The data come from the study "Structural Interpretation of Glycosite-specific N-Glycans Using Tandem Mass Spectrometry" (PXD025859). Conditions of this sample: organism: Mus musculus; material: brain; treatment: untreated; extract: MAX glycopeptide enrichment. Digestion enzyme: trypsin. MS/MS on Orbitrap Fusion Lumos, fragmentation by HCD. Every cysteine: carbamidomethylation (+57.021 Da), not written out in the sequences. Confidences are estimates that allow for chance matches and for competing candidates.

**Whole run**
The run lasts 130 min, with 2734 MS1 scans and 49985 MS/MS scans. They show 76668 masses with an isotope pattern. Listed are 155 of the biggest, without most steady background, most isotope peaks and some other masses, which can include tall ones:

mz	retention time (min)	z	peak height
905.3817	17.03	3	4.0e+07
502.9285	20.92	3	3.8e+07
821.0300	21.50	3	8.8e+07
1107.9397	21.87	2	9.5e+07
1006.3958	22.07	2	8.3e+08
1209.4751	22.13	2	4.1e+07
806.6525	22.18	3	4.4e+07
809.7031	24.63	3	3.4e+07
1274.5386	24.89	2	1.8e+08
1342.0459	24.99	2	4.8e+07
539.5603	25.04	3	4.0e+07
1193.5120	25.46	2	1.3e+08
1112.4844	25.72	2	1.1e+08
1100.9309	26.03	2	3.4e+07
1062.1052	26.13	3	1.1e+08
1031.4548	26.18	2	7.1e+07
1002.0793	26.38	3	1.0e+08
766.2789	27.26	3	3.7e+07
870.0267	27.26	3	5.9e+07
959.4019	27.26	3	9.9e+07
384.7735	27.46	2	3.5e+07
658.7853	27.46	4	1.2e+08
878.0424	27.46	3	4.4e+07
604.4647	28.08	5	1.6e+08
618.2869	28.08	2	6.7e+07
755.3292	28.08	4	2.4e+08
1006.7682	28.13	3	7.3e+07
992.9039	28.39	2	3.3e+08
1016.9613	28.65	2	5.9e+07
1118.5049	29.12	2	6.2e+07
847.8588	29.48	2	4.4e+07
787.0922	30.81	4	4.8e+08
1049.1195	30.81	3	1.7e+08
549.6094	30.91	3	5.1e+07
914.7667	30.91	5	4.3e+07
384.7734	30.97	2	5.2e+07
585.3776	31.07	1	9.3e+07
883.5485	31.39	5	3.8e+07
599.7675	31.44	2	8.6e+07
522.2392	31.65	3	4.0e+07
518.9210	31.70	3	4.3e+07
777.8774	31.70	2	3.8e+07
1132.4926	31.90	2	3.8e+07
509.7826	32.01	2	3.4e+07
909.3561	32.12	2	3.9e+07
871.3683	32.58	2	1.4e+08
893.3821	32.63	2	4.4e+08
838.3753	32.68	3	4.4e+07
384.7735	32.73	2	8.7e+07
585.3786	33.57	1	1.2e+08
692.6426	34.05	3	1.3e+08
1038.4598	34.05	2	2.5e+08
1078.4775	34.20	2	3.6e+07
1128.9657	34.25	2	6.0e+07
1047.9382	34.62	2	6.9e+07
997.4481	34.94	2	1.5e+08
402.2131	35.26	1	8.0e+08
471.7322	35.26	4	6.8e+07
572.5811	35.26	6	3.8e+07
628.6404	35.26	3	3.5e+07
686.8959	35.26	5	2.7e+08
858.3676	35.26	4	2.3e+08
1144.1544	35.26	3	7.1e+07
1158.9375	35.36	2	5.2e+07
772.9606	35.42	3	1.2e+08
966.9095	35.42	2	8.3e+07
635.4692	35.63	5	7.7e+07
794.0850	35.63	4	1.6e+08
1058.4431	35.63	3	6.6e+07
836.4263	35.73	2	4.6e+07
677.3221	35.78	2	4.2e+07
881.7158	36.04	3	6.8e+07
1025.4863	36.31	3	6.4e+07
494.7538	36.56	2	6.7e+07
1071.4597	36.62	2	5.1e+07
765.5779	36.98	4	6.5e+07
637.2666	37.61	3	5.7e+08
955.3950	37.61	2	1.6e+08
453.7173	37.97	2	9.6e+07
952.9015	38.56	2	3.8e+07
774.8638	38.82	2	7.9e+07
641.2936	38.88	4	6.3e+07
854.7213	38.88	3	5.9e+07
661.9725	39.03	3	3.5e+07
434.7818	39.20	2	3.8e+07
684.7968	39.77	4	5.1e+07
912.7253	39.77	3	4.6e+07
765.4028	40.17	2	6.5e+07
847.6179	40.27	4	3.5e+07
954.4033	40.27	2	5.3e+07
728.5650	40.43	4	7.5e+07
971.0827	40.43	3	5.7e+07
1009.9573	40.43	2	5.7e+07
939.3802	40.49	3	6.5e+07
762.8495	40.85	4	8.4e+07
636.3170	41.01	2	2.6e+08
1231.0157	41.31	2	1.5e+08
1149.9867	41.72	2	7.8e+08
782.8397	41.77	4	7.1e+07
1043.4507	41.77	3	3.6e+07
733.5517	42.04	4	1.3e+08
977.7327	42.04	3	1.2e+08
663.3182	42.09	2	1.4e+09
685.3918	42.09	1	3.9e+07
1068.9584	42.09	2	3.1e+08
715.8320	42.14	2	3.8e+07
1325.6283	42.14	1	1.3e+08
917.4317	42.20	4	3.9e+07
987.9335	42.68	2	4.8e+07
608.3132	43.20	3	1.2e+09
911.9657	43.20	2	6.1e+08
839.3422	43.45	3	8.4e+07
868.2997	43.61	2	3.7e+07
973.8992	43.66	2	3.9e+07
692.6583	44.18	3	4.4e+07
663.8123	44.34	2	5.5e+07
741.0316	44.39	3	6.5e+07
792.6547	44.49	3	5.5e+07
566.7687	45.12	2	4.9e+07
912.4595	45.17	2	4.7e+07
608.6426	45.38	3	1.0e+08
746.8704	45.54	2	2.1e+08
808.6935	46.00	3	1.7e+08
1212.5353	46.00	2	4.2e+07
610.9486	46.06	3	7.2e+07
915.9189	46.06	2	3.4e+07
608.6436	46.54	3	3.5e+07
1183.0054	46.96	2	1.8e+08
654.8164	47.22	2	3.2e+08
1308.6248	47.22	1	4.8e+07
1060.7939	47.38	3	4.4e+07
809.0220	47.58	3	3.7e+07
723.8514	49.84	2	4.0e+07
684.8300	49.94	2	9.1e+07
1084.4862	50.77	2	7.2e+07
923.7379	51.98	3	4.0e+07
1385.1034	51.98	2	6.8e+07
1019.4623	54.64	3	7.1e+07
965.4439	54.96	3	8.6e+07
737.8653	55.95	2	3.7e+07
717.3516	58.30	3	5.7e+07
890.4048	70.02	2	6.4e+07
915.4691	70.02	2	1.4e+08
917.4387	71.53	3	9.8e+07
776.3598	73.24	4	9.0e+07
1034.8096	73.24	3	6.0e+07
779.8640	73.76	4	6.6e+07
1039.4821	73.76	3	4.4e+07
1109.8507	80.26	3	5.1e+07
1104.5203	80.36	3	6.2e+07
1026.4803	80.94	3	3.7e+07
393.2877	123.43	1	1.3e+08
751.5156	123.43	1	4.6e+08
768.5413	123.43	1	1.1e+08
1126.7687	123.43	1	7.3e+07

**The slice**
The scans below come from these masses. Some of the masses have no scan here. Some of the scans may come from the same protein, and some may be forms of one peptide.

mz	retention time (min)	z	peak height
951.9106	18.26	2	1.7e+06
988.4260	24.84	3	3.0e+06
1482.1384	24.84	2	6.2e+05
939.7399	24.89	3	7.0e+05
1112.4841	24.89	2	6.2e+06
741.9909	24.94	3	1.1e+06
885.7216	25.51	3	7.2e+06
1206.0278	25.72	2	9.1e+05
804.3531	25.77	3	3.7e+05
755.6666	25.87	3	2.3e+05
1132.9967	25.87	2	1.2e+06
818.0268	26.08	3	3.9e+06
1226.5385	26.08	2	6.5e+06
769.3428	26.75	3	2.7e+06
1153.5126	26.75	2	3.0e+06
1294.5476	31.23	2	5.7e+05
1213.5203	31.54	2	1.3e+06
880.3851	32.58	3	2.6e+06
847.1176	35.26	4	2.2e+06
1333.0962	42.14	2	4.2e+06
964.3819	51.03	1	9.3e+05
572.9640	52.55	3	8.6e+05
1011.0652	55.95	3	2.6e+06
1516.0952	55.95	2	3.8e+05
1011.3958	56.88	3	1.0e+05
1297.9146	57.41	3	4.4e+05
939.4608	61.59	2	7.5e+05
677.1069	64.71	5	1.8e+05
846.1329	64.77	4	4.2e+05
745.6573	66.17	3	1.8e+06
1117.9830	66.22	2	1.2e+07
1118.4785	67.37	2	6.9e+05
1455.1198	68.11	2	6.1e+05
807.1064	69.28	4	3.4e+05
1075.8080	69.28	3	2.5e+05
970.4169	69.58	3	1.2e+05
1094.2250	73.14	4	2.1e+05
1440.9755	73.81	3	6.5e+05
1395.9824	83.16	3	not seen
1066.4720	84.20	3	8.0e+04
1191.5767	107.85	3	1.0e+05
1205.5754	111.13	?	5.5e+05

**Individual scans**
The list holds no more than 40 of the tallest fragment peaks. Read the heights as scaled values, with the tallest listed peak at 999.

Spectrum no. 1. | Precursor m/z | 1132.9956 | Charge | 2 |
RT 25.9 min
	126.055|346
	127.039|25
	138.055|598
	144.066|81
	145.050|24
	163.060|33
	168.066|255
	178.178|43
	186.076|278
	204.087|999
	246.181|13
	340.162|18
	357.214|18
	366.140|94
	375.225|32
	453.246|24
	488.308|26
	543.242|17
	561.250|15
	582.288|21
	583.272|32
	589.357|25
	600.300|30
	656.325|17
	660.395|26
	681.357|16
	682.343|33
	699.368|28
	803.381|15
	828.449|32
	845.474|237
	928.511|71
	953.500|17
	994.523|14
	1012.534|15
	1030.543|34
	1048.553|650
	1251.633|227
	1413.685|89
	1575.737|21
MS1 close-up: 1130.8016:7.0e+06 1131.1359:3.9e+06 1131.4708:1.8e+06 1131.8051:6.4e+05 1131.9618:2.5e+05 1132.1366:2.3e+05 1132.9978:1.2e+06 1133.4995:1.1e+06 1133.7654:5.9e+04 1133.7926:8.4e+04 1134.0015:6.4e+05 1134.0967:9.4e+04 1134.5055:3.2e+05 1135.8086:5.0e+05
Sequence: AN[Glycan:HexNAc3Hex5]ATIEVK
Match probability: 90%
Identified fragments:
HexNAc oxonium	204.087
Y1	1048.553
HexNAc fragment oxonium	138.055
HexNAc-H2O oxonium	186.076
HexNAc-2H2O oxonium	168.066
Y0	845.474
Y2	1251.633
HexHexNAc oxonium	366.140
Y3	1413.685
HexNAc fragment oxonium	144.066
b7-NH3	682.343
b6-NH3	583.272
y3	375.225
b6	600.300
b7	699.368
y4	488.308
y6	660.395
y5	589.357
b5-H2O	453.246
Y4	1575.737
b6-H2O	582.288
b4-H2O	340.162
y3-H2O	357.214
b7-H2O	681.357
y2	246.181

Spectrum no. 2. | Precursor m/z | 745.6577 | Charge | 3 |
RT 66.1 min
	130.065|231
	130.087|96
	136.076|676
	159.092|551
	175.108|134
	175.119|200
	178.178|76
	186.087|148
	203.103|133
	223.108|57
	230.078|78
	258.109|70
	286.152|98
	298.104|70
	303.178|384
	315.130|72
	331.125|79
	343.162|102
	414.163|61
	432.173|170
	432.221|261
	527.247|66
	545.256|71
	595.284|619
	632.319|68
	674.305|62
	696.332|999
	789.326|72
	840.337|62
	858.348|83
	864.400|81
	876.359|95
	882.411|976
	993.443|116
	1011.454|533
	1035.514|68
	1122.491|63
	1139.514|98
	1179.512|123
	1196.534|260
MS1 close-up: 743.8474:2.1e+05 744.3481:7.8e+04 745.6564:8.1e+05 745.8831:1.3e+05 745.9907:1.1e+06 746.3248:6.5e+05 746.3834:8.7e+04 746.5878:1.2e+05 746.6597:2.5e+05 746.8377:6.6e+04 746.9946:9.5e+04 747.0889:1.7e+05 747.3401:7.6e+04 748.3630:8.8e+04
Sequence: TTNDLEDSYGQEWTYEQR
Match probability: 99%
Identified fragments:
y5	696.332
y6	882.411
immonium Y	136.076
y4	595.284
immonium W	159.092
y7	1011.454
y2	303.178
y3	432.221
y9	1196.534
y1	175.119
b4	432.173
internal GQ	186.087
a2	175.108
b2	203.103
y9-NH3	1179.512
y7-H2O	993.443
internal NDL	343.162
y8	1139.514
y2-NH3	286.152
b8	876.359
b8-H2O	858.348
y6-H2O	864.400
internal TND	331.125
internal ND	230.078
b7	789.326
internal GQE	315.130
b5	545.256
internal QE	258.109
b5-H2O	527.247
y8-NH3	1122.491
b6	674.305
b4-H2O	414.163

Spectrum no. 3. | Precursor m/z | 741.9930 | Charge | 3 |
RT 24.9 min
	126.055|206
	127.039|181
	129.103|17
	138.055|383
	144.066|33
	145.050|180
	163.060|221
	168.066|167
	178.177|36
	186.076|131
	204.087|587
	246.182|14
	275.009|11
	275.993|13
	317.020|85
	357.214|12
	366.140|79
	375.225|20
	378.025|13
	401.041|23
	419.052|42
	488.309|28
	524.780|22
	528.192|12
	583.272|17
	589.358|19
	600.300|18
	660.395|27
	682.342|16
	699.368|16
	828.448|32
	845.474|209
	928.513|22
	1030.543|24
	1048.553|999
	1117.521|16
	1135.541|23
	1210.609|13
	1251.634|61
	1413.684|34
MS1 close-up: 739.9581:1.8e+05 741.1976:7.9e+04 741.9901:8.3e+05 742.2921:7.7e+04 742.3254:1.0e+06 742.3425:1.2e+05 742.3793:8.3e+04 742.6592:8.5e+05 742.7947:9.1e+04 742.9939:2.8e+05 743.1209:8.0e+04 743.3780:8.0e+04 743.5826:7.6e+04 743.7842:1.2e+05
Sequence: ANATIEVK with an N-glycan of about 1378 Da, composition not settled
Match probability: 90%
Identified fragments:
Y1	1048.553
HexNAc oxonium	204.087
HexNAc fragment oxonium	138.055
Y0	845.474
HexNAc-2H2O oxonium	168.066
HexNAc-H2O oxonium	186.076
HexHexNAc oxonium	366.140
Y2	1251.634
Y3	1413.684
HexNAc fragment oxonium	144.066
y4	488.309
y6	660.395
Y1 2+	524.780
y3	375.225
y5	589.358
b6	600.300
b6-NH3	583.272
y1-H2O	129.103
b7-NH3	682.342
b7	699.368
y2	246.182
y3-H2O	357.214
Hex2HexNAc oxonium	528.192

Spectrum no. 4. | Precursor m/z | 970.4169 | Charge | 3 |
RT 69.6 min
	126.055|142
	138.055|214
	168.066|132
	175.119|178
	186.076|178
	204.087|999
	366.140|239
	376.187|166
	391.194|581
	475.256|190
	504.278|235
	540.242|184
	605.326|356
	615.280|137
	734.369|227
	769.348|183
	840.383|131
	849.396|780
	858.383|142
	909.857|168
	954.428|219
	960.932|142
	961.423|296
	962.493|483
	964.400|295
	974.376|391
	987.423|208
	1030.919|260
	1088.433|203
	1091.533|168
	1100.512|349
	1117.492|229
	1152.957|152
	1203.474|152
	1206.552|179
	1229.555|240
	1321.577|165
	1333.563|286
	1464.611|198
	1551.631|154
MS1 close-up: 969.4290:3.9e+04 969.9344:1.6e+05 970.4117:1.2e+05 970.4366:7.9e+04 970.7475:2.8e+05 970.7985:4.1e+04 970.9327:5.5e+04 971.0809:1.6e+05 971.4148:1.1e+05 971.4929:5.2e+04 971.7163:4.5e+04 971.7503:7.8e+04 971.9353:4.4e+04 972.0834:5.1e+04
Sequence: AEAEKAEEELEEDDDDELDETLSER
Match probability: 99%
Identified fragments:
y7	849.396
y3	391.194
b17 2+	974.376
y5	605.326
b10	1100.512
parent-H2O 3+	964.400
b18 2+	1030.919
b11	1229.555
y4	504.278
y6	734.369
b9	987.423
b19 2+	1088.433
y10	1206.552
y1	175.119
b16 2+	909.857
y11	1321.577
y13	1551.631
b20 2+	1152.957
b21 2+	1203.474
b8	858.383
b11 2+	615.280

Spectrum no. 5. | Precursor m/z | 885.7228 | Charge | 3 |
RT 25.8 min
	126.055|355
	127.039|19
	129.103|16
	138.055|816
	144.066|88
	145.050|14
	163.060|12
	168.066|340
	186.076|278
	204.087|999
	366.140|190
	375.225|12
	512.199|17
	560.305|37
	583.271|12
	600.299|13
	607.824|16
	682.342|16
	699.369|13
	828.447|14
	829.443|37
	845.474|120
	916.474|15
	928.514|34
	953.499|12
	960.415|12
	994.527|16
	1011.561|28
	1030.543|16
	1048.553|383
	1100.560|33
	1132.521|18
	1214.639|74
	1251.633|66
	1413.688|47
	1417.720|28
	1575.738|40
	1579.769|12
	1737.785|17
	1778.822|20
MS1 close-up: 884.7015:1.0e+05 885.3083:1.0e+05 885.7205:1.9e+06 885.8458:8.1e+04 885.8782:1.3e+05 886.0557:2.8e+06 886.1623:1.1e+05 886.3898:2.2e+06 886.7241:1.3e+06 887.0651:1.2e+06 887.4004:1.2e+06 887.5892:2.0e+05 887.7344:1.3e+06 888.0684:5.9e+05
Sequence: SSSSASQSNHSCTSM[Oxidation]PSSPATPASGTK
Match probability: 60%
Alternative assignments: another sequence or form (40%)
Identified fragments:
y9	829.443
y6	560.305
y12	1100.560
y1-H2O	129.103
y10	916.474

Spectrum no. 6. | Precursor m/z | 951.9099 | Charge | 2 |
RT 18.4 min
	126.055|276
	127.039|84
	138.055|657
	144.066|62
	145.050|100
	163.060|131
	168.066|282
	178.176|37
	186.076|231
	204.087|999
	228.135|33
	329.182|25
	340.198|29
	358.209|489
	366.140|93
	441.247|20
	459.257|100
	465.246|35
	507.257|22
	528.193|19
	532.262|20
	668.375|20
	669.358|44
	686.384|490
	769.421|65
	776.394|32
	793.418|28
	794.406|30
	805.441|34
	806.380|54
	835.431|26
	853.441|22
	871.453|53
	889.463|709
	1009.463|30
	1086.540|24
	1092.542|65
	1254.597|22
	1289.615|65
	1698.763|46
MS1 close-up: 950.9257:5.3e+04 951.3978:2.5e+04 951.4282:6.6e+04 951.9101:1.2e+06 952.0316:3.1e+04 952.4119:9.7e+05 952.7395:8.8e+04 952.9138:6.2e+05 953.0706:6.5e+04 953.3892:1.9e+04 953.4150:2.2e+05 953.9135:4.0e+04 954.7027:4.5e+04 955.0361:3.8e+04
Sequence: N[Glycan:HexNAc2Hex5]LTPGGK
Match probability: 90%
Identified fragments:
HexNAc oxonium	204.087
Y1	889.463
HexNAc fragment oxonium	138.055
Y0	686.384
y4	358.209
HexNAc-2H2O oxonium	168.066
HexNAc-H2O oxonium	186.076
y5	459.257
HexHexNAc oxonium	366.140
Y2	1092.542
HexNAc fragment oxonium	144.066
b5-H2O	465.246
b2	228.135
y4-H2O	340.198
b3	329.182
Y3	1254.597
y5-H2O	441.247
Hex2HexNAc oxonium	528.193

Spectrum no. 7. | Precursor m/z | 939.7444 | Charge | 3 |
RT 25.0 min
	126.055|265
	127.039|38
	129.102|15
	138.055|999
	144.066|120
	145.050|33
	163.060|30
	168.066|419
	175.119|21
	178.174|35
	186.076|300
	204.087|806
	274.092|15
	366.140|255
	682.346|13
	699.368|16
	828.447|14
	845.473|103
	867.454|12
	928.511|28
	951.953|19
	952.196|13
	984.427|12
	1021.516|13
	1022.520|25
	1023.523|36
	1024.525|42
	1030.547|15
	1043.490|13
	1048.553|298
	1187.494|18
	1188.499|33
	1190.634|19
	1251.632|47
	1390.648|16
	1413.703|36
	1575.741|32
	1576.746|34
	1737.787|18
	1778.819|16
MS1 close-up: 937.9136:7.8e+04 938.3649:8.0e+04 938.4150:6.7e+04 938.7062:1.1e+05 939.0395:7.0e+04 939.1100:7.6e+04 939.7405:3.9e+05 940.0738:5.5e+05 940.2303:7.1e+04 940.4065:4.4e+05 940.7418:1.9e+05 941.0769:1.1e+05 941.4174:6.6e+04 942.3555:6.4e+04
Sequence: no reliable match

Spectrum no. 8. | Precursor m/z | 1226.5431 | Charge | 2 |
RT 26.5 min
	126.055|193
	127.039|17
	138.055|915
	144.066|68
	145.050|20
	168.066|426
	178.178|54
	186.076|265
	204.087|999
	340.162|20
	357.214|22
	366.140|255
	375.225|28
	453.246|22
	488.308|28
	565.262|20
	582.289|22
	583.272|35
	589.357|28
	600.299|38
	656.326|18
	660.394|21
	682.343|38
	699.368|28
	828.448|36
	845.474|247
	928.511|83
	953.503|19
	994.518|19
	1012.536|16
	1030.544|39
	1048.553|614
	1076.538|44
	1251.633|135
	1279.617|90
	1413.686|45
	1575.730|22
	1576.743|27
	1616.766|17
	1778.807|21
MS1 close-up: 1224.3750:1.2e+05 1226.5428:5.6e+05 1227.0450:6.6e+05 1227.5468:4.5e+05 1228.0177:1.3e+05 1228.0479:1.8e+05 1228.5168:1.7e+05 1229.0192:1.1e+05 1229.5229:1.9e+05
Sequence: ANATIEVK carrying about 1607 Da of N-glycan of unsettled composition
Match probability: 90%
Identified fragments:
HexNAc oxonium	204.087
HexNAc fragment oxonium	138.055
Y1	1048.553
HexNAc-2H2O oxonium	168.066
HexNAc-H2O oxonium	186.076
HexHexNAc oxonium	366.140
Y0	845.474
Y2	1251.633
HexNAc fragment oxonium	144.066
Y3	1413.686
b7-NH3	682.343
b6	600.299
b6-NH3	583.272
y3	375.225
b7	699.368
y5	589.357
y4	488.308
Y4 iso1	1576.743
y3-H2O	357.214
b6-H2O	582.289
Y4	1575.730
b5-H2O	453.246
y6	660.394
b4-H2O	340.162

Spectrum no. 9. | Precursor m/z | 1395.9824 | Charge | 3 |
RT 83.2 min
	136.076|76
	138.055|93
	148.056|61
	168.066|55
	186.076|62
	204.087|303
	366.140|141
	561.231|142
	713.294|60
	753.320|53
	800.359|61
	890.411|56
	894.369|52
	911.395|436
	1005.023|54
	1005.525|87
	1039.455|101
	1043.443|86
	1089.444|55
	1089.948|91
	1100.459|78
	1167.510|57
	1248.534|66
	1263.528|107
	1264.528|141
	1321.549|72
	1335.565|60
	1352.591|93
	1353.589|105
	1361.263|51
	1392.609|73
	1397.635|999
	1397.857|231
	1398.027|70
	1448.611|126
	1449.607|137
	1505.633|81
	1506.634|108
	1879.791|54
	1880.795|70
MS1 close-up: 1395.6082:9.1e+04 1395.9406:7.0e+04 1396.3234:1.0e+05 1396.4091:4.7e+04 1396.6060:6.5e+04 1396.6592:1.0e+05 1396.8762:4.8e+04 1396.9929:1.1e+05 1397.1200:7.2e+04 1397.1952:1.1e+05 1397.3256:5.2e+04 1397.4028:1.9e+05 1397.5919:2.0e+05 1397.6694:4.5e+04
Sequence: KVDGSLSPQWGTAEPTLQIPSVSFEDEGTYECEAENSK
Match probability: 55%
Alternative assignments: KERPTSLNVFPLADGMCPNDEM[Oxidation]SESGQSSAAATPSTTGTK (10%); another sequence or form (35%)
Different peptides fit this precursor.
Identified fragments (best match):
y19 2+ iso1	1089.948
b19 2+ iso1	1005.525
immonium Y	136.076
y19 2+	1089.444
b19 2+	1005.023

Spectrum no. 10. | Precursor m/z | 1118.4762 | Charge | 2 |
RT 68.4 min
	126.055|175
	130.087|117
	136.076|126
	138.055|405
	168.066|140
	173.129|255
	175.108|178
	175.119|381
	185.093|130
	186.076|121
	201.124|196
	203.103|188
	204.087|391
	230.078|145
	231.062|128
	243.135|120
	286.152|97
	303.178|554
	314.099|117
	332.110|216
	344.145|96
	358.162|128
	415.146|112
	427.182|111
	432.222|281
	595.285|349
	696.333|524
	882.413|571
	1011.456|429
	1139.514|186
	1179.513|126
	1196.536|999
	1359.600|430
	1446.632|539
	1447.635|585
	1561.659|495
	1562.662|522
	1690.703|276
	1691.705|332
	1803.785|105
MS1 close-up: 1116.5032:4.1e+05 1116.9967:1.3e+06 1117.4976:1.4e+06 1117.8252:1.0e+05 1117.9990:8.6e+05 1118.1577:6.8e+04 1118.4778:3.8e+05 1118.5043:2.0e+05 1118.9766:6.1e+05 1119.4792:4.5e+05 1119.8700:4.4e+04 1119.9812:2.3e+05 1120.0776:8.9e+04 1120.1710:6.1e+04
Relative to scan 2, the neutral mass is about 0.99 Da heavier. Recurring here: scan 2's y2, y3, y4, y5, y6, y7, y8 and y9.
Sequence: TTN[Deamidated]DLEDSYGQEWTYEQR
Match probability: 85%
Alternative assignments: TTNDLEDSYGQEWTYEQR isolated at M+1 (10%)
Deamidation and a 13C precursor both add about 1 Da.
Identified fragments (best match):
y9	1196.536
y11 iso1	1447.635
y6	882.413
y2	303.178
y11	1446.632
y5	696.333
y12 iso1	1562.662
y12	1561.659
y10	1359.600
y7	1011.456
y1	175.119
y4	595.285
y13 iso1	1691.705
y3	432.222
y13	1690.703
internal TN[Deamidated]D	332.110
b2	203.103
y8	1139.514
a2	175.108
b2-H2O	185.093
internal N[Deamidated]D	231.062
internal DLE	358.162
immonium Y	136.076
y9-NH3	1179.513
internal LE	243.135
internal TN[Deamidated]D-H2O	314.099
b4-H2O	415.146
y14	1803.785
y2-NH3	286.152
internal N[Deamidated]DL	344.145

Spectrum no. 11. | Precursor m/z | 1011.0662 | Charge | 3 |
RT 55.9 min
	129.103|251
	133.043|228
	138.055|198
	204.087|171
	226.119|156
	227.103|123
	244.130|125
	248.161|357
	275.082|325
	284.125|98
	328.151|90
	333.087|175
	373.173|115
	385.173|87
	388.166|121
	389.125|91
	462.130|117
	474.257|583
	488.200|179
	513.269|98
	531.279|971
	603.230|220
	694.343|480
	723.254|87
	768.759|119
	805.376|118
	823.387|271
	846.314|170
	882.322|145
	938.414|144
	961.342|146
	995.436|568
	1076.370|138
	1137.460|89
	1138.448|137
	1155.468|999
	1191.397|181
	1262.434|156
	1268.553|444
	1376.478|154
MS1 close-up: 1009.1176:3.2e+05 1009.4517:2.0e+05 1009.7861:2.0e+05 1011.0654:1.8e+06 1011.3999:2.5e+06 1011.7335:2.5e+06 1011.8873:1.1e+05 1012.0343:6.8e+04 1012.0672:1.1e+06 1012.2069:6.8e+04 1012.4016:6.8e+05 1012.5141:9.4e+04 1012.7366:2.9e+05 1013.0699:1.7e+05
Sequence: DKEDDGGEDDDANCNLICGDEYGPETK
Match probability: 99%
Identified fragments:
y10	1155.468
y5	531.279
y4	474.257
y9	995.436
y6	694.343
y11	1268.553
y2	248.161
internal NC	275.082
y7	823.387
y1-H2O	129.103
immonium C(cam)	133.043
b5	603.230
b11	1191.397
b4	488.200
internal CGD	333.087
b8	846.314
b12	1262.434
b2-H2O	226.119
b13	1376.478
b9	961.342
b16 2+	882.322
y8	938.414
b10	1076.370
y10-NH3	1138.448
b2	244.130
b2-NH3	227.103
internal CNL	388.166
b14 2+	768.759
y7-H2O	805.376
internal CGDE	462.130
b3	373.173
internal GPE	284.125
y5-H2O	513.269
internal NCN	389.125
internal PET	328.151
y10-H2O	1137.460
internal GPET	385.173

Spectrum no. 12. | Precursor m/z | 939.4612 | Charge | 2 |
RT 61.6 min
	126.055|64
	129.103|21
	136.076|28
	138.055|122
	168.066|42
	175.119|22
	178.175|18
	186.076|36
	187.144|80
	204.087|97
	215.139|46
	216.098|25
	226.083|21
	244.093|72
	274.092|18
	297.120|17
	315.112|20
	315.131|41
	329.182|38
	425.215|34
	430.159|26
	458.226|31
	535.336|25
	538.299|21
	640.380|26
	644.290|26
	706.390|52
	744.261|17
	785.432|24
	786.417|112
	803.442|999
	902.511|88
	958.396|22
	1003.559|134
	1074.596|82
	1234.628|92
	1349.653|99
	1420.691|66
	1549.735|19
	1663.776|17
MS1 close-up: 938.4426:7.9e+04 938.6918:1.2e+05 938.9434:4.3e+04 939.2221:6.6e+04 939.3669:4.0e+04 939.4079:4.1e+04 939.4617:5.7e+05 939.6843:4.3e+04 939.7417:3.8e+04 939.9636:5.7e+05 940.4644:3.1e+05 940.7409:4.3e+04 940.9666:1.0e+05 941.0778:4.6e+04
Sequence: TLNEADCATVPPAIRSY
Match probability: 99%
Identified fragments:
y7	803.442
y9	1003.559
y7-NH3	786.417
y12	1349.653
y11	1234.628
y8	902.511
y10	1074.596
a2	187.144
internal NE	244.093
y13	1420.691
y6	706.390
b2	215.139
internal NEA	315.131
b3	329.182
y3	425.215
b4	458.226
immonium Y	136.076
internal NEAD	430.159
b6	644.290
internal PPAIR	535.336
internal NE-CO	216.098
y7-H2O	785.432
b9-H2O	958.396
internal NE-H2O	226.083
y4	538.299
y14	1549.735
y15	1663.776
internal NEA-H2O	297.120

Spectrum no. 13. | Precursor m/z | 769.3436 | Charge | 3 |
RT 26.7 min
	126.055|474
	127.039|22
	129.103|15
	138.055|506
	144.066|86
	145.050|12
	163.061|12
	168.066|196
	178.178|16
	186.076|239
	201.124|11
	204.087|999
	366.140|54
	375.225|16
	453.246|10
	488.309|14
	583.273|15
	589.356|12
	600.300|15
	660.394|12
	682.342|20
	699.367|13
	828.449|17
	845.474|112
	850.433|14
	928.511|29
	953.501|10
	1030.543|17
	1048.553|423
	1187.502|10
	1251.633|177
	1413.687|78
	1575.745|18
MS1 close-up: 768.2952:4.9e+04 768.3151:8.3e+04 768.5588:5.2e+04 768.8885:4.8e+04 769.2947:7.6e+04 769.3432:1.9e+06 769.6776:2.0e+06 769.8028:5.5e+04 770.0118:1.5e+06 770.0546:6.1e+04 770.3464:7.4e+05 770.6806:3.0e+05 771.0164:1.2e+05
Sequence: AN[Glycan:HexNAc4Hex4]ATIEVK
Match probability: 90%
Identified fragments:
HexNAc oxonium	204.087
HexNAc fragment oxonium	138.055
Y1	1048.553
HexNAc-H2O oxonium	186.076
HexNAc-2H2O oxonium	168.066
Y2	1251.633
Y0	845.474
HexNAc fragment oxonium	144.066
Y3	1413.687
HexHexNAc oxonium	366.140
b7-NH3	682.342
Y4	1575.745
y3	375.225
y1-H2O	129.103
b6	600.300
b6-NH3	583.273
y4	488.309
b7	699.367
y5	589.356
y6	660.394
b5-H2O	453.246

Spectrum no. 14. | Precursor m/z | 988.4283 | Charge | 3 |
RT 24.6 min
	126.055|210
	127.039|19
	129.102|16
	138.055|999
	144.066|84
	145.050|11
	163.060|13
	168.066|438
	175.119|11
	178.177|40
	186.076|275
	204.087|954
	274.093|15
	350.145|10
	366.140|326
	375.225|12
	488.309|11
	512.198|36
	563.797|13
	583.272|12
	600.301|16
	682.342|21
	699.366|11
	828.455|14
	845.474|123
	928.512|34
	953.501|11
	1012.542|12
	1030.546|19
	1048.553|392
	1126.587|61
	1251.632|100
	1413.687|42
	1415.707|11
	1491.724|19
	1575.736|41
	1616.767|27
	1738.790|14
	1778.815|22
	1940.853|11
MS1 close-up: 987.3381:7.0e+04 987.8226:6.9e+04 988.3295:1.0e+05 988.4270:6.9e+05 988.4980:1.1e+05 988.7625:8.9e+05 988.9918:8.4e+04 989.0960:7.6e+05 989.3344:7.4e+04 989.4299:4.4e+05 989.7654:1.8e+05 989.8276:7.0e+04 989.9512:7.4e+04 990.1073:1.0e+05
Sequence: ANATIEVK, glycosylated (about 2118 Da of glycan, composition uncertain)
Match probability: 90%
Identified fragments:
HexNAc fragment oxonium	138.055
HexNAc oxonium	204.087
HexNAc-2H2O oxonium	168.066
Y1	1048.553
HexHexNAc oxonium	366.140
HexNAc-H2O oxonium	186.076
Y0	845.474
Y2	1251.632
HexNAc fragment oxonium	144.066
Y3	1413.687
Y4	1575.736
HexHexNAcFuc oxonium	512.198
b7-NH3	682.342
b6	600.301
y1-H2O	129.102
b6-NH3	583.272
y3	375.225
y4	488.309
b7	699.366

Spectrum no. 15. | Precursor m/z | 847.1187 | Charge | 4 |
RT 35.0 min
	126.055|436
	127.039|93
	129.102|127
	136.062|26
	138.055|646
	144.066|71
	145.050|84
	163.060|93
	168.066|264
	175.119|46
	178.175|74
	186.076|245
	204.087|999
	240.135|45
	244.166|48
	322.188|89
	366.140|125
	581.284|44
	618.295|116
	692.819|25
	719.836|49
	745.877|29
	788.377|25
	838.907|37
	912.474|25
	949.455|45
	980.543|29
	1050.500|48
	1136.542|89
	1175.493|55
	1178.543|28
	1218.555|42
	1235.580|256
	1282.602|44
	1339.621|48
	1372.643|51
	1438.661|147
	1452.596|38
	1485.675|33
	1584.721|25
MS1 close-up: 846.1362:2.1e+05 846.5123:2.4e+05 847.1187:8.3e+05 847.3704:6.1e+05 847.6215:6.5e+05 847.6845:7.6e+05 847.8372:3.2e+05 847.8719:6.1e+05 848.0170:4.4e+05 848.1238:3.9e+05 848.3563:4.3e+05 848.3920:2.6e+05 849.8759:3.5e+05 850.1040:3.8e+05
Sequence: S[Phospho]SGPYGGGGQYFAKPRNQGGYGGSSSSSSYGSGR isolated at M+1
Match probability: 25%
Alternative assignments: SS[Phospho]GPYGGGGQYFAKPRNQGGYGGSSSSSSYGSGR isolated at M+1 (15%); SSGPYGGGGQY[Phospho]FAKPRNQGGYGGSSSSSSYGSGR isolated at M+1 (10%); SSGPY[Phospho]GGGGQYFAKPRNQGGYGGSSSSSSYGSGR isolated at M+1 (10%); another sequence or form (40%)
Too few site-determining ions to place the modification firmly.
Identified fragments (best match):
y13	1175.493
b14-H3PO4	1339.621
y1	175.119
y16	1452.596

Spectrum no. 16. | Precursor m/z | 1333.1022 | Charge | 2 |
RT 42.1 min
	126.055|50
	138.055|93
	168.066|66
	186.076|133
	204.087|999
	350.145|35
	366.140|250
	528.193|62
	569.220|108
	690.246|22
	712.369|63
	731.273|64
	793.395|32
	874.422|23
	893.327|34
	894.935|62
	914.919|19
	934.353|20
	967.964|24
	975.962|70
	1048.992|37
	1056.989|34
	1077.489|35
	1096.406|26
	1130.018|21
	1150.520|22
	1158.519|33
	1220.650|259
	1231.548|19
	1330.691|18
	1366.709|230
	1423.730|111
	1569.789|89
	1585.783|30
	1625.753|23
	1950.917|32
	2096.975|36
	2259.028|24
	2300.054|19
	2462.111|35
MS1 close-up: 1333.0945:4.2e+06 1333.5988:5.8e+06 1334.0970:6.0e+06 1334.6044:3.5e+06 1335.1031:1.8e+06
Sequence: none found

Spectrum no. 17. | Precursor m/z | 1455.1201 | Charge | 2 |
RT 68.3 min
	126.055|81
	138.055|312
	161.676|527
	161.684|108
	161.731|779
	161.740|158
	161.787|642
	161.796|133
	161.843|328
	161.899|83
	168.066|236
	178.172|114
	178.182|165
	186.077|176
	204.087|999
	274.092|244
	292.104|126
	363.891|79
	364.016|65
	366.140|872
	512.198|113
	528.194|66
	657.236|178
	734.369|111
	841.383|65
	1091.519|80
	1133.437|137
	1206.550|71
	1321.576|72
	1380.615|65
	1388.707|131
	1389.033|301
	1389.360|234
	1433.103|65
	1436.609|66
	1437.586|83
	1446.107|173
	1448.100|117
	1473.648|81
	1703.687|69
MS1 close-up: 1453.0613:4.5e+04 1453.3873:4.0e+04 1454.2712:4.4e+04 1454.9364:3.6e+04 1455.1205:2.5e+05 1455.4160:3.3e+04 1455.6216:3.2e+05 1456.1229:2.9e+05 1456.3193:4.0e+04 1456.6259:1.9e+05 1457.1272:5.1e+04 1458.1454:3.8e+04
The same neutral mass as scan 4, in a different charge state. Shared peaks include that scan's y6, y10 and y11.
Sequence: AEAEKAEEELEEDDDDELDETLSER
Match probability: 60%
Alternative assignments: another sequence or form (40%)
Identified fragments:
parent-H2O 2+	1446.107
y6	734.369
b13	1473.648
y9	1091.519
y11	1321.576
y10	1206.550
b15	1703.687
y12	1436.609

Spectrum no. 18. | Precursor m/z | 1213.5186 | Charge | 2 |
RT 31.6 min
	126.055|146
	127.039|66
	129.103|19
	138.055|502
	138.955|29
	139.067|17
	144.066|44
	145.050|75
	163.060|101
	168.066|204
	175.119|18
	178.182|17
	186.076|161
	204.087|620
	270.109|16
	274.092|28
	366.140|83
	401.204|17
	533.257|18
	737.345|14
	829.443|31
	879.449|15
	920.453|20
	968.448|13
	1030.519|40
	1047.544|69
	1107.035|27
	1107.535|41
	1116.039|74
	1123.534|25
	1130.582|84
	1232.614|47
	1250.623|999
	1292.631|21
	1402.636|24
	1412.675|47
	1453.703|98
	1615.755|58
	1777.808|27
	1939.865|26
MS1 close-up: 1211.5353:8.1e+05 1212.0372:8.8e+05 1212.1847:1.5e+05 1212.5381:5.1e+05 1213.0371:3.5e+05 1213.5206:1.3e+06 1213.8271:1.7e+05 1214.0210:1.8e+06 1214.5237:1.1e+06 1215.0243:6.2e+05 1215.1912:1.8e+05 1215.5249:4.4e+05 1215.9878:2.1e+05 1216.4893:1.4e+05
Sequence: GTEILGN[Glycan:HexNAc2Hex6]STR
Match probability: 90%
Identified fragments:
Y1	1250.623
HexNAc oxonium	204.087
HexNAc fragment oxonium	138.055
HexNAc-2H2O oxonium	168.066
HexNAc-H2O oxonium	186.076
Y2	1453.703
HexHexNAc oxonium	366.140
Y0	1047.544
Y3	1615.755
HexNAc fragment oxonium	144.066
Y4	1777.808
Y5	1939.865
y1	175.119
b4	401.204
b3-H2O	270.109

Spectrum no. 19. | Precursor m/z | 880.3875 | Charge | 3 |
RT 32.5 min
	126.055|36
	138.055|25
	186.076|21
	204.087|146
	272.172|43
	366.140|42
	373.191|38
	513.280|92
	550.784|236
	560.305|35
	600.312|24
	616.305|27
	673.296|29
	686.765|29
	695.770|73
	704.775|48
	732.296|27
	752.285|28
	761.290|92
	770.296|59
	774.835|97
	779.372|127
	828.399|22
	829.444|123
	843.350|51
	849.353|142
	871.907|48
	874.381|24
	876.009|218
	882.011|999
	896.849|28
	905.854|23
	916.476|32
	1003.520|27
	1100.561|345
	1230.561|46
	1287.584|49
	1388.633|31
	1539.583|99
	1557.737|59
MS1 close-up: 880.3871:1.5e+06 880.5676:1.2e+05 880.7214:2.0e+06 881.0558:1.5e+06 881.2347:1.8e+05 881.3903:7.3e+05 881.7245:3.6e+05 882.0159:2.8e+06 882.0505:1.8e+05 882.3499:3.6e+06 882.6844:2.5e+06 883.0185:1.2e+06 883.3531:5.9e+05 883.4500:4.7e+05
Sequence: SSSSASQSNHSCTSMPSSPATPASGTK
Match probability: 60%
Alternative assignments: another sequence or form (40%)
Identified fragments:
y12	1100.561
y12 2+	550.784
y9	829.444
b15	1539.583
b15-H2O 2+	761.290
b14-H2O 2+	695.770
b15 2+	770.296
b14 2+	704.775
y6	560.305
y10	916.476
b18-H2O 2+	896.849
y13 2+	616.305
parent-H2O 3+	874.381
b18 2+	905.854

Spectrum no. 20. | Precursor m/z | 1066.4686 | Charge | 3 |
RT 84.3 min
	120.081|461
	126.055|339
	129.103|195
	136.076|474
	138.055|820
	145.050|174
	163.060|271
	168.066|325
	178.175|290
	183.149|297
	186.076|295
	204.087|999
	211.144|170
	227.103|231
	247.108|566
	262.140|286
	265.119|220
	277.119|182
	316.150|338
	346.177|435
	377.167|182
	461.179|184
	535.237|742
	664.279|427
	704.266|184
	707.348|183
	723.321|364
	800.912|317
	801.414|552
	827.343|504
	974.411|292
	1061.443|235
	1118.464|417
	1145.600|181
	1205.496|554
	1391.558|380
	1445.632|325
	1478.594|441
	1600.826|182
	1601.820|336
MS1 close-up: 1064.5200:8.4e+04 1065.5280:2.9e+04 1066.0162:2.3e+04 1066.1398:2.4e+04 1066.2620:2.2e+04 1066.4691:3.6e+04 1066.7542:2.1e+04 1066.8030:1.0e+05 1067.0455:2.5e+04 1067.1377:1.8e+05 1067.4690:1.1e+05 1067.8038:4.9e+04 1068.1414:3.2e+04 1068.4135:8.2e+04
Sequence: DNSDFDLLTVSETANEPPQDEGN[Deamidated]SFNSPR isolated at M+1
Match probability: 15%
Alternative assignments: DN[Deamidated]SDFDLLTVSETANEPPQDEGN[Deamidated]SFNSPR (5%); DNSDFDLLTVSETAN[Deamidated]EPPQDEGN[Deamidated]SFNSPR (5%); another sequence or form (75%)
Identified fragments (best match):
immonium F	120.081
y13 2+	723.321
y13	1445.632
y6	707.348

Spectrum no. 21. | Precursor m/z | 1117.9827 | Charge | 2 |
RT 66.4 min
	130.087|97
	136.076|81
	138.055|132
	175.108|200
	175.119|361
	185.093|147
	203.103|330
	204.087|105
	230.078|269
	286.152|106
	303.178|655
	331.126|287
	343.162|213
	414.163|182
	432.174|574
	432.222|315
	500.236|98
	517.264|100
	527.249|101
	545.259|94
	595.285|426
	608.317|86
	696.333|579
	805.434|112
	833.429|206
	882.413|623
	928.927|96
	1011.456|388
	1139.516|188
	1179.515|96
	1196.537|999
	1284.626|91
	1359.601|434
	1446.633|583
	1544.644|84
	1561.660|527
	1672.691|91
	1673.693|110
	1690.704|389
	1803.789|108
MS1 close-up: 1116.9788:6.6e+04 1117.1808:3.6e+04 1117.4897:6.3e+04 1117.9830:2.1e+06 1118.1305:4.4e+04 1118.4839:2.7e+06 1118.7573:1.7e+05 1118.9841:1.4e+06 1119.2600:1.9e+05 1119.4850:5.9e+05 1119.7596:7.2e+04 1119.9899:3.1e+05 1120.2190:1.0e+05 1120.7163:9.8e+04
The same neutral mass as scan 2, in a different charge state and at about the same time. Shared peaks include that scan's y2, y3, y4, y5, y6, y7, y8 and y9.
Sequence: TTNDLEDSYGQEWTYEQR
Match probability: 99%
Identified fragments:
y9	1196.537
y2	303.178
y6	882.413
y11	1446.633
y5	696.333
b4	432.174
y12	1561.660
y10	1359.601
y4	595.285
y13	1690.704
y7	1011.456
y1	175.119
b2	203.103
y3	432.222
internal TND	331.126
internal ND	230.078
internal NDL	343.162
a2	175.108
y8	1139.516
b4-H2O	414.163
b2-H2O	185.093
y13-H2O iso1	1673.693
y14	1803.789
y2-NH3	286.152
b5-H2O	527.249
a5	517.264
y9-NH3	1179.515
b5	545.259
y13-H2O	1672.691
y12-NH3	1544.644
immonium Y	136.076

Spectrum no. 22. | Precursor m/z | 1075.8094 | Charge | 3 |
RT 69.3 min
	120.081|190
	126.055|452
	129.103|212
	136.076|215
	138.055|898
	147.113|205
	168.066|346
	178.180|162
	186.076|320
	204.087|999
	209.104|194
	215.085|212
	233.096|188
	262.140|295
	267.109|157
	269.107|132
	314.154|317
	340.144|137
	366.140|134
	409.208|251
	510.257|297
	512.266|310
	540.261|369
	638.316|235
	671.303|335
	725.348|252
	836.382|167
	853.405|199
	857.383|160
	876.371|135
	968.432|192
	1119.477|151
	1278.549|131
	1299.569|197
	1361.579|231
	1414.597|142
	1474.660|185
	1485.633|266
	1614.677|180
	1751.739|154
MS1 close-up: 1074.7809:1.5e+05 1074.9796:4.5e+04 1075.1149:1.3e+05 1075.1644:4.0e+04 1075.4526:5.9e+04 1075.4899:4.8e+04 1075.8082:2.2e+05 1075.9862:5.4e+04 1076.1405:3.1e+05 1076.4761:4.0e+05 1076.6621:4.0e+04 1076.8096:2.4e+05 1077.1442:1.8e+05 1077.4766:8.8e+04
Sequence: MTVAHMWFDNQIHEADTTEDQSGATFDK
Match probability: 99%
Identified fragments:
b5	540.261
b6	671.303
b3-H2O	314.154
a5	512.266
y4	510.257
y2	262.140
y14	1485.633
y7	725.348
y3	409.208
y6	638.316
b11	1361.579
y1-H2O	129.103
b2-H2O	215.085
y1	147.113
y8	853.405
y12	1299.569
internal AH	209.104
y9	968.432
immonium F	120.081
b2	233.096
b12	1474.660
y15	1614.677
y8-NH3	836.382
b7	857.383
internal HE	267.109
y16	1751.739
b9	1119.477
y13	1414.597
internal AHM	340.144
y16 2+	876.371
internal HM	269.107

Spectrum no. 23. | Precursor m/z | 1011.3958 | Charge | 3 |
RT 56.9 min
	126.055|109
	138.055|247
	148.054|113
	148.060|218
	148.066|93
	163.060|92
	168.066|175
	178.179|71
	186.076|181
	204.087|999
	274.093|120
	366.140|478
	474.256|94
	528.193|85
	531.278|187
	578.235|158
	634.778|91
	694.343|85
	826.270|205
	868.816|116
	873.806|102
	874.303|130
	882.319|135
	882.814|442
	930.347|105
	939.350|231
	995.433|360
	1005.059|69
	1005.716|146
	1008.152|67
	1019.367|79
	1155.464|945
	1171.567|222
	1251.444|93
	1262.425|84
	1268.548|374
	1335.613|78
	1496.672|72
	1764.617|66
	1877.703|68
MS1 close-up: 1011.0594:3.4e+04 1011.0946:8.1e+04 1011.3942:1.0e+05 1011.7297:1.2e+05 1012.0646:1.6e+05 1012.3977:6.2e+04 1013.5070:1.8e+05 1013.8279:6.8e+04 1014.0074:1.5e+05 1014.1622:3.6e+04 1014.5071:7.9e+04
Sequence: DKEDDGGEDDDAN[Deamidated]CNLICGDEYGPETK
Match probability: 45%
Alternative assignments: DKEDDGGEDDDANCN[Deamidated]LICGDEYGPETK (45%)
Too few site-determining ions to place the modification firmly.
Identified fragments (best match):
y10	1155.464
b16 2+	882.814
y11	1268.548
y9	995.433
b17 2+	939.350
b15 2+	826.270
y5	531.278
y10 2+	578.235
parent-NH3 3+	1005.716
b16-NH3 2+	874.303
b17-H2O 2+	930.347
b16-H2O 2+	873.806
y4	474.256
b22 2+	1251.444
y11 2+	634.778
y6	694.343
b12	1262.425
b18 2+	1019.367
b17	1877.703
b16	1764.617

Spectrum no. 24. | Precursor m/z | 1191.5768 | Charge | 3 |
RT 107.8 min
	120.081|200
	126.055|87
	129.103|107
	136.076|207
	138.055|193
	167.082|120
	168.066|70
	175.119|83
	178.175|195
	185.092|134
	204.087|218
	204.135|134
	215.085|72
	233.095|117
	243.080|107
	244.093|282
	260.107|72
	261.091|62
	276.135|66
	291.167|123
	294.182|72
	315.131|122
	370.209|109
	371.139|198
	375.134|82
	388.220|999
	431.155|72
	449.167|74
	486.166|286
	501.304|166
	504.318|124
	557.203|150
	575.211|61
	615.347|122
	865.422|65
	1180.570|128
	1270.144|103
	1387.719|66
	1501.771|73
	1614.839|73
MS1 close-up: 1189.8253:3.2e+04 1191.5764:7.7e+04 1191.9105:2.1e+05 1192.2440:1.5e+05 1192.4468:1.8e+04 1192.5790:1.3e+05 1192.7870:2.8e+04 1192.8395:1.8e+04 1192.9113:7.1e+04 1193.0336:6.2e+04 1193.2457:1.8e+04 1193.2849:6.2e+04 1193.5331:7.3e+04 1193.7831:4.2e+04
Sequence: EMQDAFQNAYMELGGLGERVLGFCQLNLPSGK
Match probability: 60%
Alternative assignments: another sequence or form (40%)
Identified fragments:
y4	388.220
b4-H2O	486.166
internal QD	244.093
immonium Y	136.076
immonium F	120.081
b3-H2O	371.139
y5	501.304
b5-H2O	557.203
internal PS	185.092
y2	204.135
y3	291.167
y6	615.347
internal QDA	315.131
internal PS-H2O	167.082
a2	233.095
y4-H2O	370.209
y1-H2O	129.103
b2-H2O	243.080
internal MQD	375.134
internal MQ	260.107
internal FQ	276.135
b2	261.091
b5	575.211

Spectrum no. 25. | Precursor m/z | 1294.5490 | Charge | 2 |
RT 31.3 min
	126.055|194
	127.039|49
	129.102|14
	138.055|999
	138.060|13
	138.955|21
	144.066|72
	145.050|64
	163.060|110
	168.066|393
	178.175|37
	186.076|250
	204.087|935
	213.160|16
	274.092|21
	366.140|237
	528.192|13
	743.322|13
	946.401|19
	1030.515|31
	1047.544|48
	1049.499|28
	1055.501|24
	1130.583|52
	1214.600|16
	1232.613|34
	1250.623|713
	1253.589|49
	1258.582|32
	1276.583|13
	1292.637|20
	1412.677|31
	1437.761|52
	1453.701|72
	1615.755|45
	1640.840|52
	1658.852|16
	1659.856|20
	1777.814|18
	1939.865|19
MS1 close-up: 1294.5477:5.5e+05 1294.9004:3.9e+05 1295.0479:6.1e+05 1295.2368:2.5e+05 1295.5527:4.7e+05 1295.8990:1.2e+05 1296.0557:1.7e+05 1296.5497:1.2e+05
Sequence: none found

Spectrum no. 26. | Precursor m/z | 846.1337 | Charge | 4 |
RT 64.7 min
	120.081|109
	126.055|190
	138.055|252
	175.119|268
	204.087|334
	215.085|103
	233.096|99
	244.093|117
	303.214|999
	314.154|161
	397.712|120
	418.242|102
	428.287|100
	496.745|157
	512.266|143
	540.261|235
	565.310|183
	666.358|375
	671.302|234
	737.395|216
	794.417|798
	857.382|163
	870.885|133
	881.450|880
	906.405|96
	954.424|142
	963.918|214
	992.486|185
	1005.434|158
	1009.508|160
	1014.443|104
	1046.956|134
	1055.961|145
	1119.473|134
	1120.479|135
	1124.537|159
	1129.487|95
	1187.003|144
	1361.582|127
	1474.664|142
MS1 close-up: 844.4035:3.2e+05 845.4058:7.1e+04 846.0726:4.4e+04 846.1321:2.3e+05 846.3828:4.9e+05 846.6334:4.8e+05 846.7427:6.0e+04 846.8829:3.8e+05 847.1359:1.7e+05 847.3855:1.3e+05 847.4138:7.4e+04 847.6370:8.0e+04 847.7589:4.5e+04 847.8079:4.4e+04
Against scan 22, the neutral mass is about 156.10 Da heavier. Recurring here: scan 22's b2, b5, b6, b7, b9, b11 and b12. Shifted by that mass: scan 22's y1 to 303.214 (y2 here), y2 to 418.242 (y3 here), y3 to 565.310 (y4 here), y4 to 666.358 (y5 here), y6 to 794.417 (y7 here).
Sequence: MTVAHMWFDNQIHEADTTEDQSGATFDKR
Match probability: 99%
Identified fragments:
y2	303.214
y8	881.450
y7	794.417
y5	666.358
y1	175.119
b5	540.261
b6	671.302
y6	737.395
b16 2+	963.918
y9-NH3	992.486
y4	565.310
b7	857.382
b3-H2O	314.154
y9	1009.508
y10	1124.537
b17-H2O 2+	1005.434
y9-NH3 2+	496.745
b18-H2O 2+	1055.961
b20 2+	1187.003
a5	512.266
y17 2+	954.424
b12	1474.664
b19-H2O 2+	1120.479
b9	1119.473
b14 2+	870.885
b11	1361.582
y7 2+	397.712
internal DQ	244.093
immonium F	120.081
b17 2+	1014.443
b2-H2O	215.085
y3	418.242
b2	233.096
b15 2+	906.405
b19 2+	1129.487

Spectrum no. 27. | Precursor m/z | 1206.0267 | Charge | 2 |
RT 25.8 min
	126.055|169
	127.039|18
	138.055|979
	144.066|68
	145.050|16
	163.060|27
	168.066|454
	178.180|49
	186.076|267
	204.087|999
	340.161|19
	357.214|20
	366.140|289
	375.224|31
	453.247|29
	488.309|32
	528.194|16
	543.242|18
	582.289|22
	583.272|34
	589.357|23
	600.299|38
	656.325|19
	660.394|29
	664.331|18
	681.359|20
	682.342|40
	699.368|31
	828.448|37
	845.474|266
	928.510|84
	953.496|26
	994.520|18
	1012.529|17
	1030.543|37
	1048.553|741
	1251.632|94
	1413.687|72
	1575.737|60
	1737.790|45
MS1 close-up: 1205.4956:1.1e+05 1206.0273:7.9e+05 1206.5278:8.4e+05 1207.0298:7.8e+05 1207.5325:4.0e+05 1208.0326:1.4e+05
Sequence: AN[Glycan:HexNAc3Hex5Fuc1]ATIEVK
Match probability: 90%
Identified fragments:
HexNAc oxonium	204.087
HexNAc fragment oxonium	138.055
Y1	1048.553
HexNAc-2H2O oxonium	168.066
HexHexNAc oxonium	366.140
HexNAc-H2O oxonium	186.076
Y0	845.474
Y2	1251.632
Y3	1413.687
HexNAc fragment oxonium	144.066
Y4	1575.737
Y5	1737.790
b7-NH3	682.342
b6	600.299
b6-NH3	583.272
y4	488.309
b7	699.368
y3	375.224
y6	660.394
b5-H2O	453.247
y5	589.357
b6-H2O	582.289
y3-H2O	357.214
b7-H2O	681.359
b4-H2O	340.161
Hex2HexNAc oxonium	528.194

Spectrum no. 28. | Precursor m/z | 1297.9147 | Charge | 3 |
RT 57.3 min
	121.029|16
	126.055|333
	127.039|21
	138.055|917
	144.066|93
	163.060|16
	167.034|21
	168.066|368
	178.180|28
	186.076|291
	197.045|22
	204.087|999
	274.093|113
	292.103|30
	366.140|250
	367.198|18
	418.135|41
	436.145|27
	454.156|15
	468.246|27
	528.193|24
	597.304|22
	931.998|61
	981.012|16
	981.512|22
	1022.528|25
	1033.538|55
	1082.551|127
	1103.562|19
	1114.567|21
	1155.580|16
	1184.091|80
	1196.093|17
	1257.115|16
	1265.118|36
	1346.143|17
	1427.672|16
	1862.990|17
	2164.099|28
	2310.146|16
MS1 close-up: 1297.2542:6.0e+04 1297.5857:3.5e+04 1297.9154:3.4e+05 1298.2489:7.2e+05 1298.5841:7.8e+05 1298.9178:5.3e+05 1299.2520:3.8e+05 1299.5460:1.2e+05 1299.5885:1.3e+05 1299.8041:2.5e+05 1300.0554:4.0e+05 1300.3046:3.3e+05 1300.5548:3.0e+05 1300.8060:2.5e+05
Sequence: not identified

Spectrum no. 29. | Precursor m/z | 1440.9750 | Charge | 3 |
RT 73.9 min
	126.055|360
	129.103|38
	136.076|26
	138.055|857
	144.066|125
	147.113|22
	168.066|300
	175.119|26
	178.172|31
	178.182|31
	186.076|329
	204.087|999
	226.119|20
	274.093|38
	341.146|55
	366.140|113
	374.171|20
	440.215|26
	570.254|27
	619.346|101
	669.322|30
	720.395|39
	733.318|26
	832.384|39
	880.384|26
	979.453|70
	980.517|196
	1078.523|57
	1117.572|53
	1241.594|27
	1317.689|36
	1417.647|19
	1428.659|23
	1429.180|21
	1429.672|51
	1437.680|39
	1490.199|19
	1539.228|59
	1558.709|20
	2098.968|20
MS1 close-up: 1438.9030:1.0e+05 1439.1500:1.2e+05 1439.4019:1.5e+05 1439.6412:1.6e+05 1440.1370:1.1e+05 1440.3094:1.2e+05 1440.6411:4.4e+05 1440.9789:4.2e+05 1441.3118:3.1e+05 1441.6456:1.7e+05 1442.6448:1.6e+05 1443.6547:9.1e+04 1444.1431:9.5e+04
Sequence: VPGADTQYFVYSNDSIHPYTPFEVK carrying about 1445 Da of N-glycan of unsettled composition, taking the precursor as the M+2 isotope peak
Match probability: 90%
Identified fragments:
HexNAc oxonium	204.087
HexNAc fragment oxonium	138.055
HexNAc-H2O oxonium	186.076
HexNAc-2H2O oxonium	168.066
y8	980.517
HexNAc fragment oxonium	144.066
HexHexNAc oxonium	366.140
y5	619.346
b9	979.453
Y1 2+	1539.228
b10	1078.523
internal PGAD	341.146
y9	1117.572
b8	832.384
Y0 2+	1437.680
y6	720.395
y1-H2O	129.103
y11	1317.689
b7	669.322
internal PGADTQ	570.254
b11	1241.594
b5	440.215
immonium Y	136.076
y1	147.113
internal PFE	374.171
internal PGA	226.119

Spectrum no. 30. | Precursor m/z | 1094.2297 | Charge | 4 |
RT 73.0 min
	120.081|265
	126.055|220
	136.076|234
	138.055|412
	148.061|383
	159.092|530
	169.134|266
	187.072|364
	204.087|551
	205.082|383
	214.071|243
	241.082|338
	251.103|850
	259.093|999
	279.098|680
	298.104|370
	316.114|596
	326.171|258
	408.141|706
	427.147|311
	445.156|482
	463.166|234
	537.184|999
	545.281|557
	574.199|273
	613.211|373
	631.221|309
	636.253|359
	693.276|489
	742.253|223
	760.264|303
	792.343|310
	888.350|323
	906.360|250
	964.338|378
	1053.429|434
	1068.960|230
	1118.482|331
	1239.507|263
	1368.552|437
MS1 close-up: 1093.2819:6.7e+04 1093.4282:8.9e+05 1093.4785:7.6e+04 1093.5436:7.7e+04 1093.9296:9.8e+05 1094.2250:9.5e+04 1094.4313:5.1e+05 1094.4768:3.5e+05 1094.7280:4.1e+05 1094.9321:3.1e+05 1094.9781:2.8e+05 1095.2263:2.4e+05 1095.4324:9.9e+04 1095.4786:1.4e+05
Sequence: HYCACLTFWEPVESTQEVVCTDNATEKEEEADGGGQAR
Match probability: 60%
Alternative assignments: another sequence or form (40%)
Identified fragments:
internal EAD	316.114
y6	545.281
immonium W	159.092
internal EEAD	445.156
b10	1368.552
b8	1053.429
internal EAD-H2O	298.104
y11	1118.482
b7-H2O	888.350
immonium F	120.081
b9	1239.507
internal EPV	326.171
b7	906.360
immonium Y	136.076
y20 2+	1068.960

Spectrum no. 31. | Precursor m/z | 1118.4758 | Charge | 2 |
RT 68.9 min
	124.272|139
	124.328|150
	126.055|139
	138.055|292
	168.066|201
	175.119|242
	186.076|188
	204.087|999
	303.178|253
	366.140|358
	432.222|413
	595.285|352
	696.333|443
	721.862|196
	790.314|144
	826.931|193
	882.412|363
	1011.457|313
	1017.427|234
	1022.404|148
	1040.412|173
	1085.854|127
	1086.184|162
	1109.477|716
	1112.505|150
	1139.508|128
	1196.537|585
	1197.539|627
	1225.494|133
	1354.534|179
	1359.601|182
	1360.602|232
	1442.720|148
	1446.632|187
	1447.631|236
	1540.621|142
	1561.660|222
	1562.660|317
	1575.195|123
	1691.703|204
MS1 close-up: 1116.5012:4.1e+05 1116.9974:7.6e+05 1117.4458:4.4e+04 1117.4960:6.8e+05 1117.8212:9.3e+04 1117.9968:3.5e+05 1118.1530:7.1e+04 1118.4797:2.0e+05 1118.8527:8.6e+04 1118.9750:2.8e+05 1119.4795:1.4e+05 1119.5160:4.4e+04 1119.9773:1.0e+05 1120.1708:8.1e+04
The same precursor as scan 10 and at about the same time. Shared peaks include scan 10's y5, y6, y7, y8, y9, y10, y11 and y12.
Sequence: TTN[Deamidated]DLEDSYGQEWTYEQR
Match probability: 50%
Alternative assignments: another sequence or form (50%)
Identified fragments:
parent-H2O 2+	1109.477
y9 iso1	1197.539
y9	1196.537
y5	696.333
y3	432.222
y6	882.412
y4	595.285
y12 iso1	1562.660
y7	1011.457
y2	303.178
y1	175.119
y11 iso1	1447.631
y16 2+	1017.427
y10 iso1	1360.602
y12	1561.660
y11	1446.632
y10	1359.601
b12	1354.534
b9	1040.412
b9-H2O	1022.404
b7	790.314
b13	1540.621
b11	1225.494
y8	1139.508

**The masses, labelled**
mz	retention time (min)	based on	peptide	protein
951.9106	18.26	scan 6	N[Glycan:HexNAc2Hex5]LTPGGK	Adgrl3
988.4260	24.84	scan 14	ANATIEVK with an N-glycan of about 2118 Da, composition not settled	Nptn
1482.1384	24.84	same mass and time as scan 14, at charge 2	ANATIEVK, glycosylated (about 2118 Da of glycan, composition uncertain)	Nptn
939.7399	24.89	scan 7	unlabelled	-
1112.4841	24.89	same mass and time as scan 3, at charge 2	ANATIEVK with an N-glycan of about 1378 Da, composition not settled	Nptn
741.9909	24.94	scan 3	ANATIEVK with an N-glycan of about 1378 Da, composition not settled	Nptn
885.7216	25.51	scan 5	SSSSASQSNHSCTSM[Oxidation]PSSPATPASGTK (uncertain)	Macf1, if the peptide is right
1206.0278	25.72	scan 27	AN[Glycan:HexNAc3Hex5Fuc1]ATIEVK	Nptn
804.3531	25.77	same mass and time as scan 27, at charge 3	AN[Glycan:HexNAc3Hex5Fuc1]ATIEVK	Nptn
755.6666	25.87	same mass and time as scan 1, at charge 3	AN[Glycan:HexNAc3Hex5]ATIEVK	Nptn
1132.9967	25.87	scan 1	AN[Glycan:HexNAc3Hex5]ATIEVK	Nptn
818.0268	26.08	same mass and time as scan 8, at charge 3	ANATIEVK carrying about 1607 Da of N-glycan of unsettled composition	Nptn
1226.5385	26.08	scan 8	ANATIEVK, glycosylated (about 1607 Da of glycan, composition uncertain)	Nptn
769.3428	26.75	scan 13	AN[Glycan:HexNAc4Hex4]ATIEVK	Nptn
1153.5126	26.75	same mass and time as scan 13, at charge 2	AN[Glycan:HexNAc4Hex4]ATIEVK	Nptn
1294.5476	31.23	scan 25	unlabelled	-
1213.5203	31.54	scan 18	GTEILGN[Glycan:HexNAc2Hex6]STR	Cntn2
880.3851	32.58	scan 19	SSSSASQSNHSCTSMPSSPATPASGTK (uncertain)	Macf1, if the peptide is right
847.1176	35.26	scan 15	S[Phospho]SGPYGGGGQYFAKPRNQGGYGGSSSSSSYGSGR isolated at M+1 (only a guess)	Hnrnpa1, if the peptide is right
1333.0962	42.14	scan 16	unlabelled	-
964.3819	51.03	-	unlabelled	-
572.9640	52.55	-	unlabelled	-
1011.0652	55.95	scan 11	DKEDDGGEDDDANCNLICGDEYGPETK	Dhx9 (or a close relative)
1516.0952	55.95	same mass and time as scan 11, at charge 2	DKEDDGGEDDDANCNLICGDEYGPETK	Dhx9 (or a close relative)
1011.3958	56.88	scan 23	DKEDDGGEDDDAN[Deamidated]CNLICGDEYGPETK (site uncertain)	Dhx9 (or a close relative)
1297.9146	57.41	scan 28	unlabelled	-
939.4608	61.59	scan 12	TLNEADCATVPPAIRSY	Sdha
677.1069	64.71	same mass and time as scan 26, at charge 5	MTVAHMWFDNQIHEADTTEDQSGATFDKR	Atp1a2
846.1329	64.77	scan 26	MTVAHMWFDNQIHEADTTEDQSGATFDKR	Atp1a2
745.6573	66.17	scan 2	TTNDLEDSYGQEWTYEQR	Atp1a2
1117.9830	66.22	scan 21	TTNDLEDSYGQEWTYEQR	Atp1a2
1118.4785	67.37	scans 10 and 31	TTN[Deamidated]DLEDSYGQEWTYEQR	Atp1a2
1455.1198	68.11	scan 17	AEAEKAEEELEEDDDDELDETLSER (uncertain)	Tomm22, if the peptide is right
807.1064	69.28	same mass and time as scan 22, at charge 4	MTVAHMWFDNQIHEADTTEDQSGATFDK	Atp1a2
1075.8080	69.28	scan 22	MTVAHMWFDNQIHEADTTEDQSGATFDK	Atp1a2
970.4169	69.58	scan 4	AEAEKAEEELEEDDDDELDETLSER	Tomm22
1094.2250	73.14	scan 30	HYCACLTFWEPVESTQEVVCTDNATEKEEEADGGGQAR (uncertain)	Sbf1, if the peptide is right
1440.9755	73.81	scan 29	VPGADTQYFVYSNDSIHPYTPFEVK with an N-glycan of about 1445 Da, composition not settled, taking the precursor as the M+2 isotope peak	Cntn2
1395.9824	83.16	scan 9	KVDGSLSPQWGTAEPTLQIPSVSFEDEGTYECEAENSK (uncertain)	Cntn2, if the peptide is right
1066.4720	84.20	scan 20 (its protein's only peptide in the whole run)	DNSDFDLLTVSETANEPPQDEGN[Deamidated]SFNSPR isolated at M+1 (only a guess)	Eif3d, if the peptide is right (rests on one peptide)
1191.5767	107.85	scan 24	EMQDAFQNAYMELGGLGERVLGFCQLNLPSGK (uncertain)	Atp1a2, if the peptide is right
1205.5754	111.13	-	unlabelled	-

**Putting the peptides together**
- Scans 2, 10, 21, 22 and 26: 3 peptides of Sodium/potassium-transporting ATPase subunit alpha-2 (Atp1a2, Q6PIE5). These scans cover residues 384-412 and 891-908 of its 1020 residues. Scans 24 and 31 may belong here too.
- Scans 18 and 29: 2 peptides of Contactin-2 (Cntn2, Q61330). These scans cover residues 457-466 and 765-789 of its 1040 residues. Scan 9 may belong here too.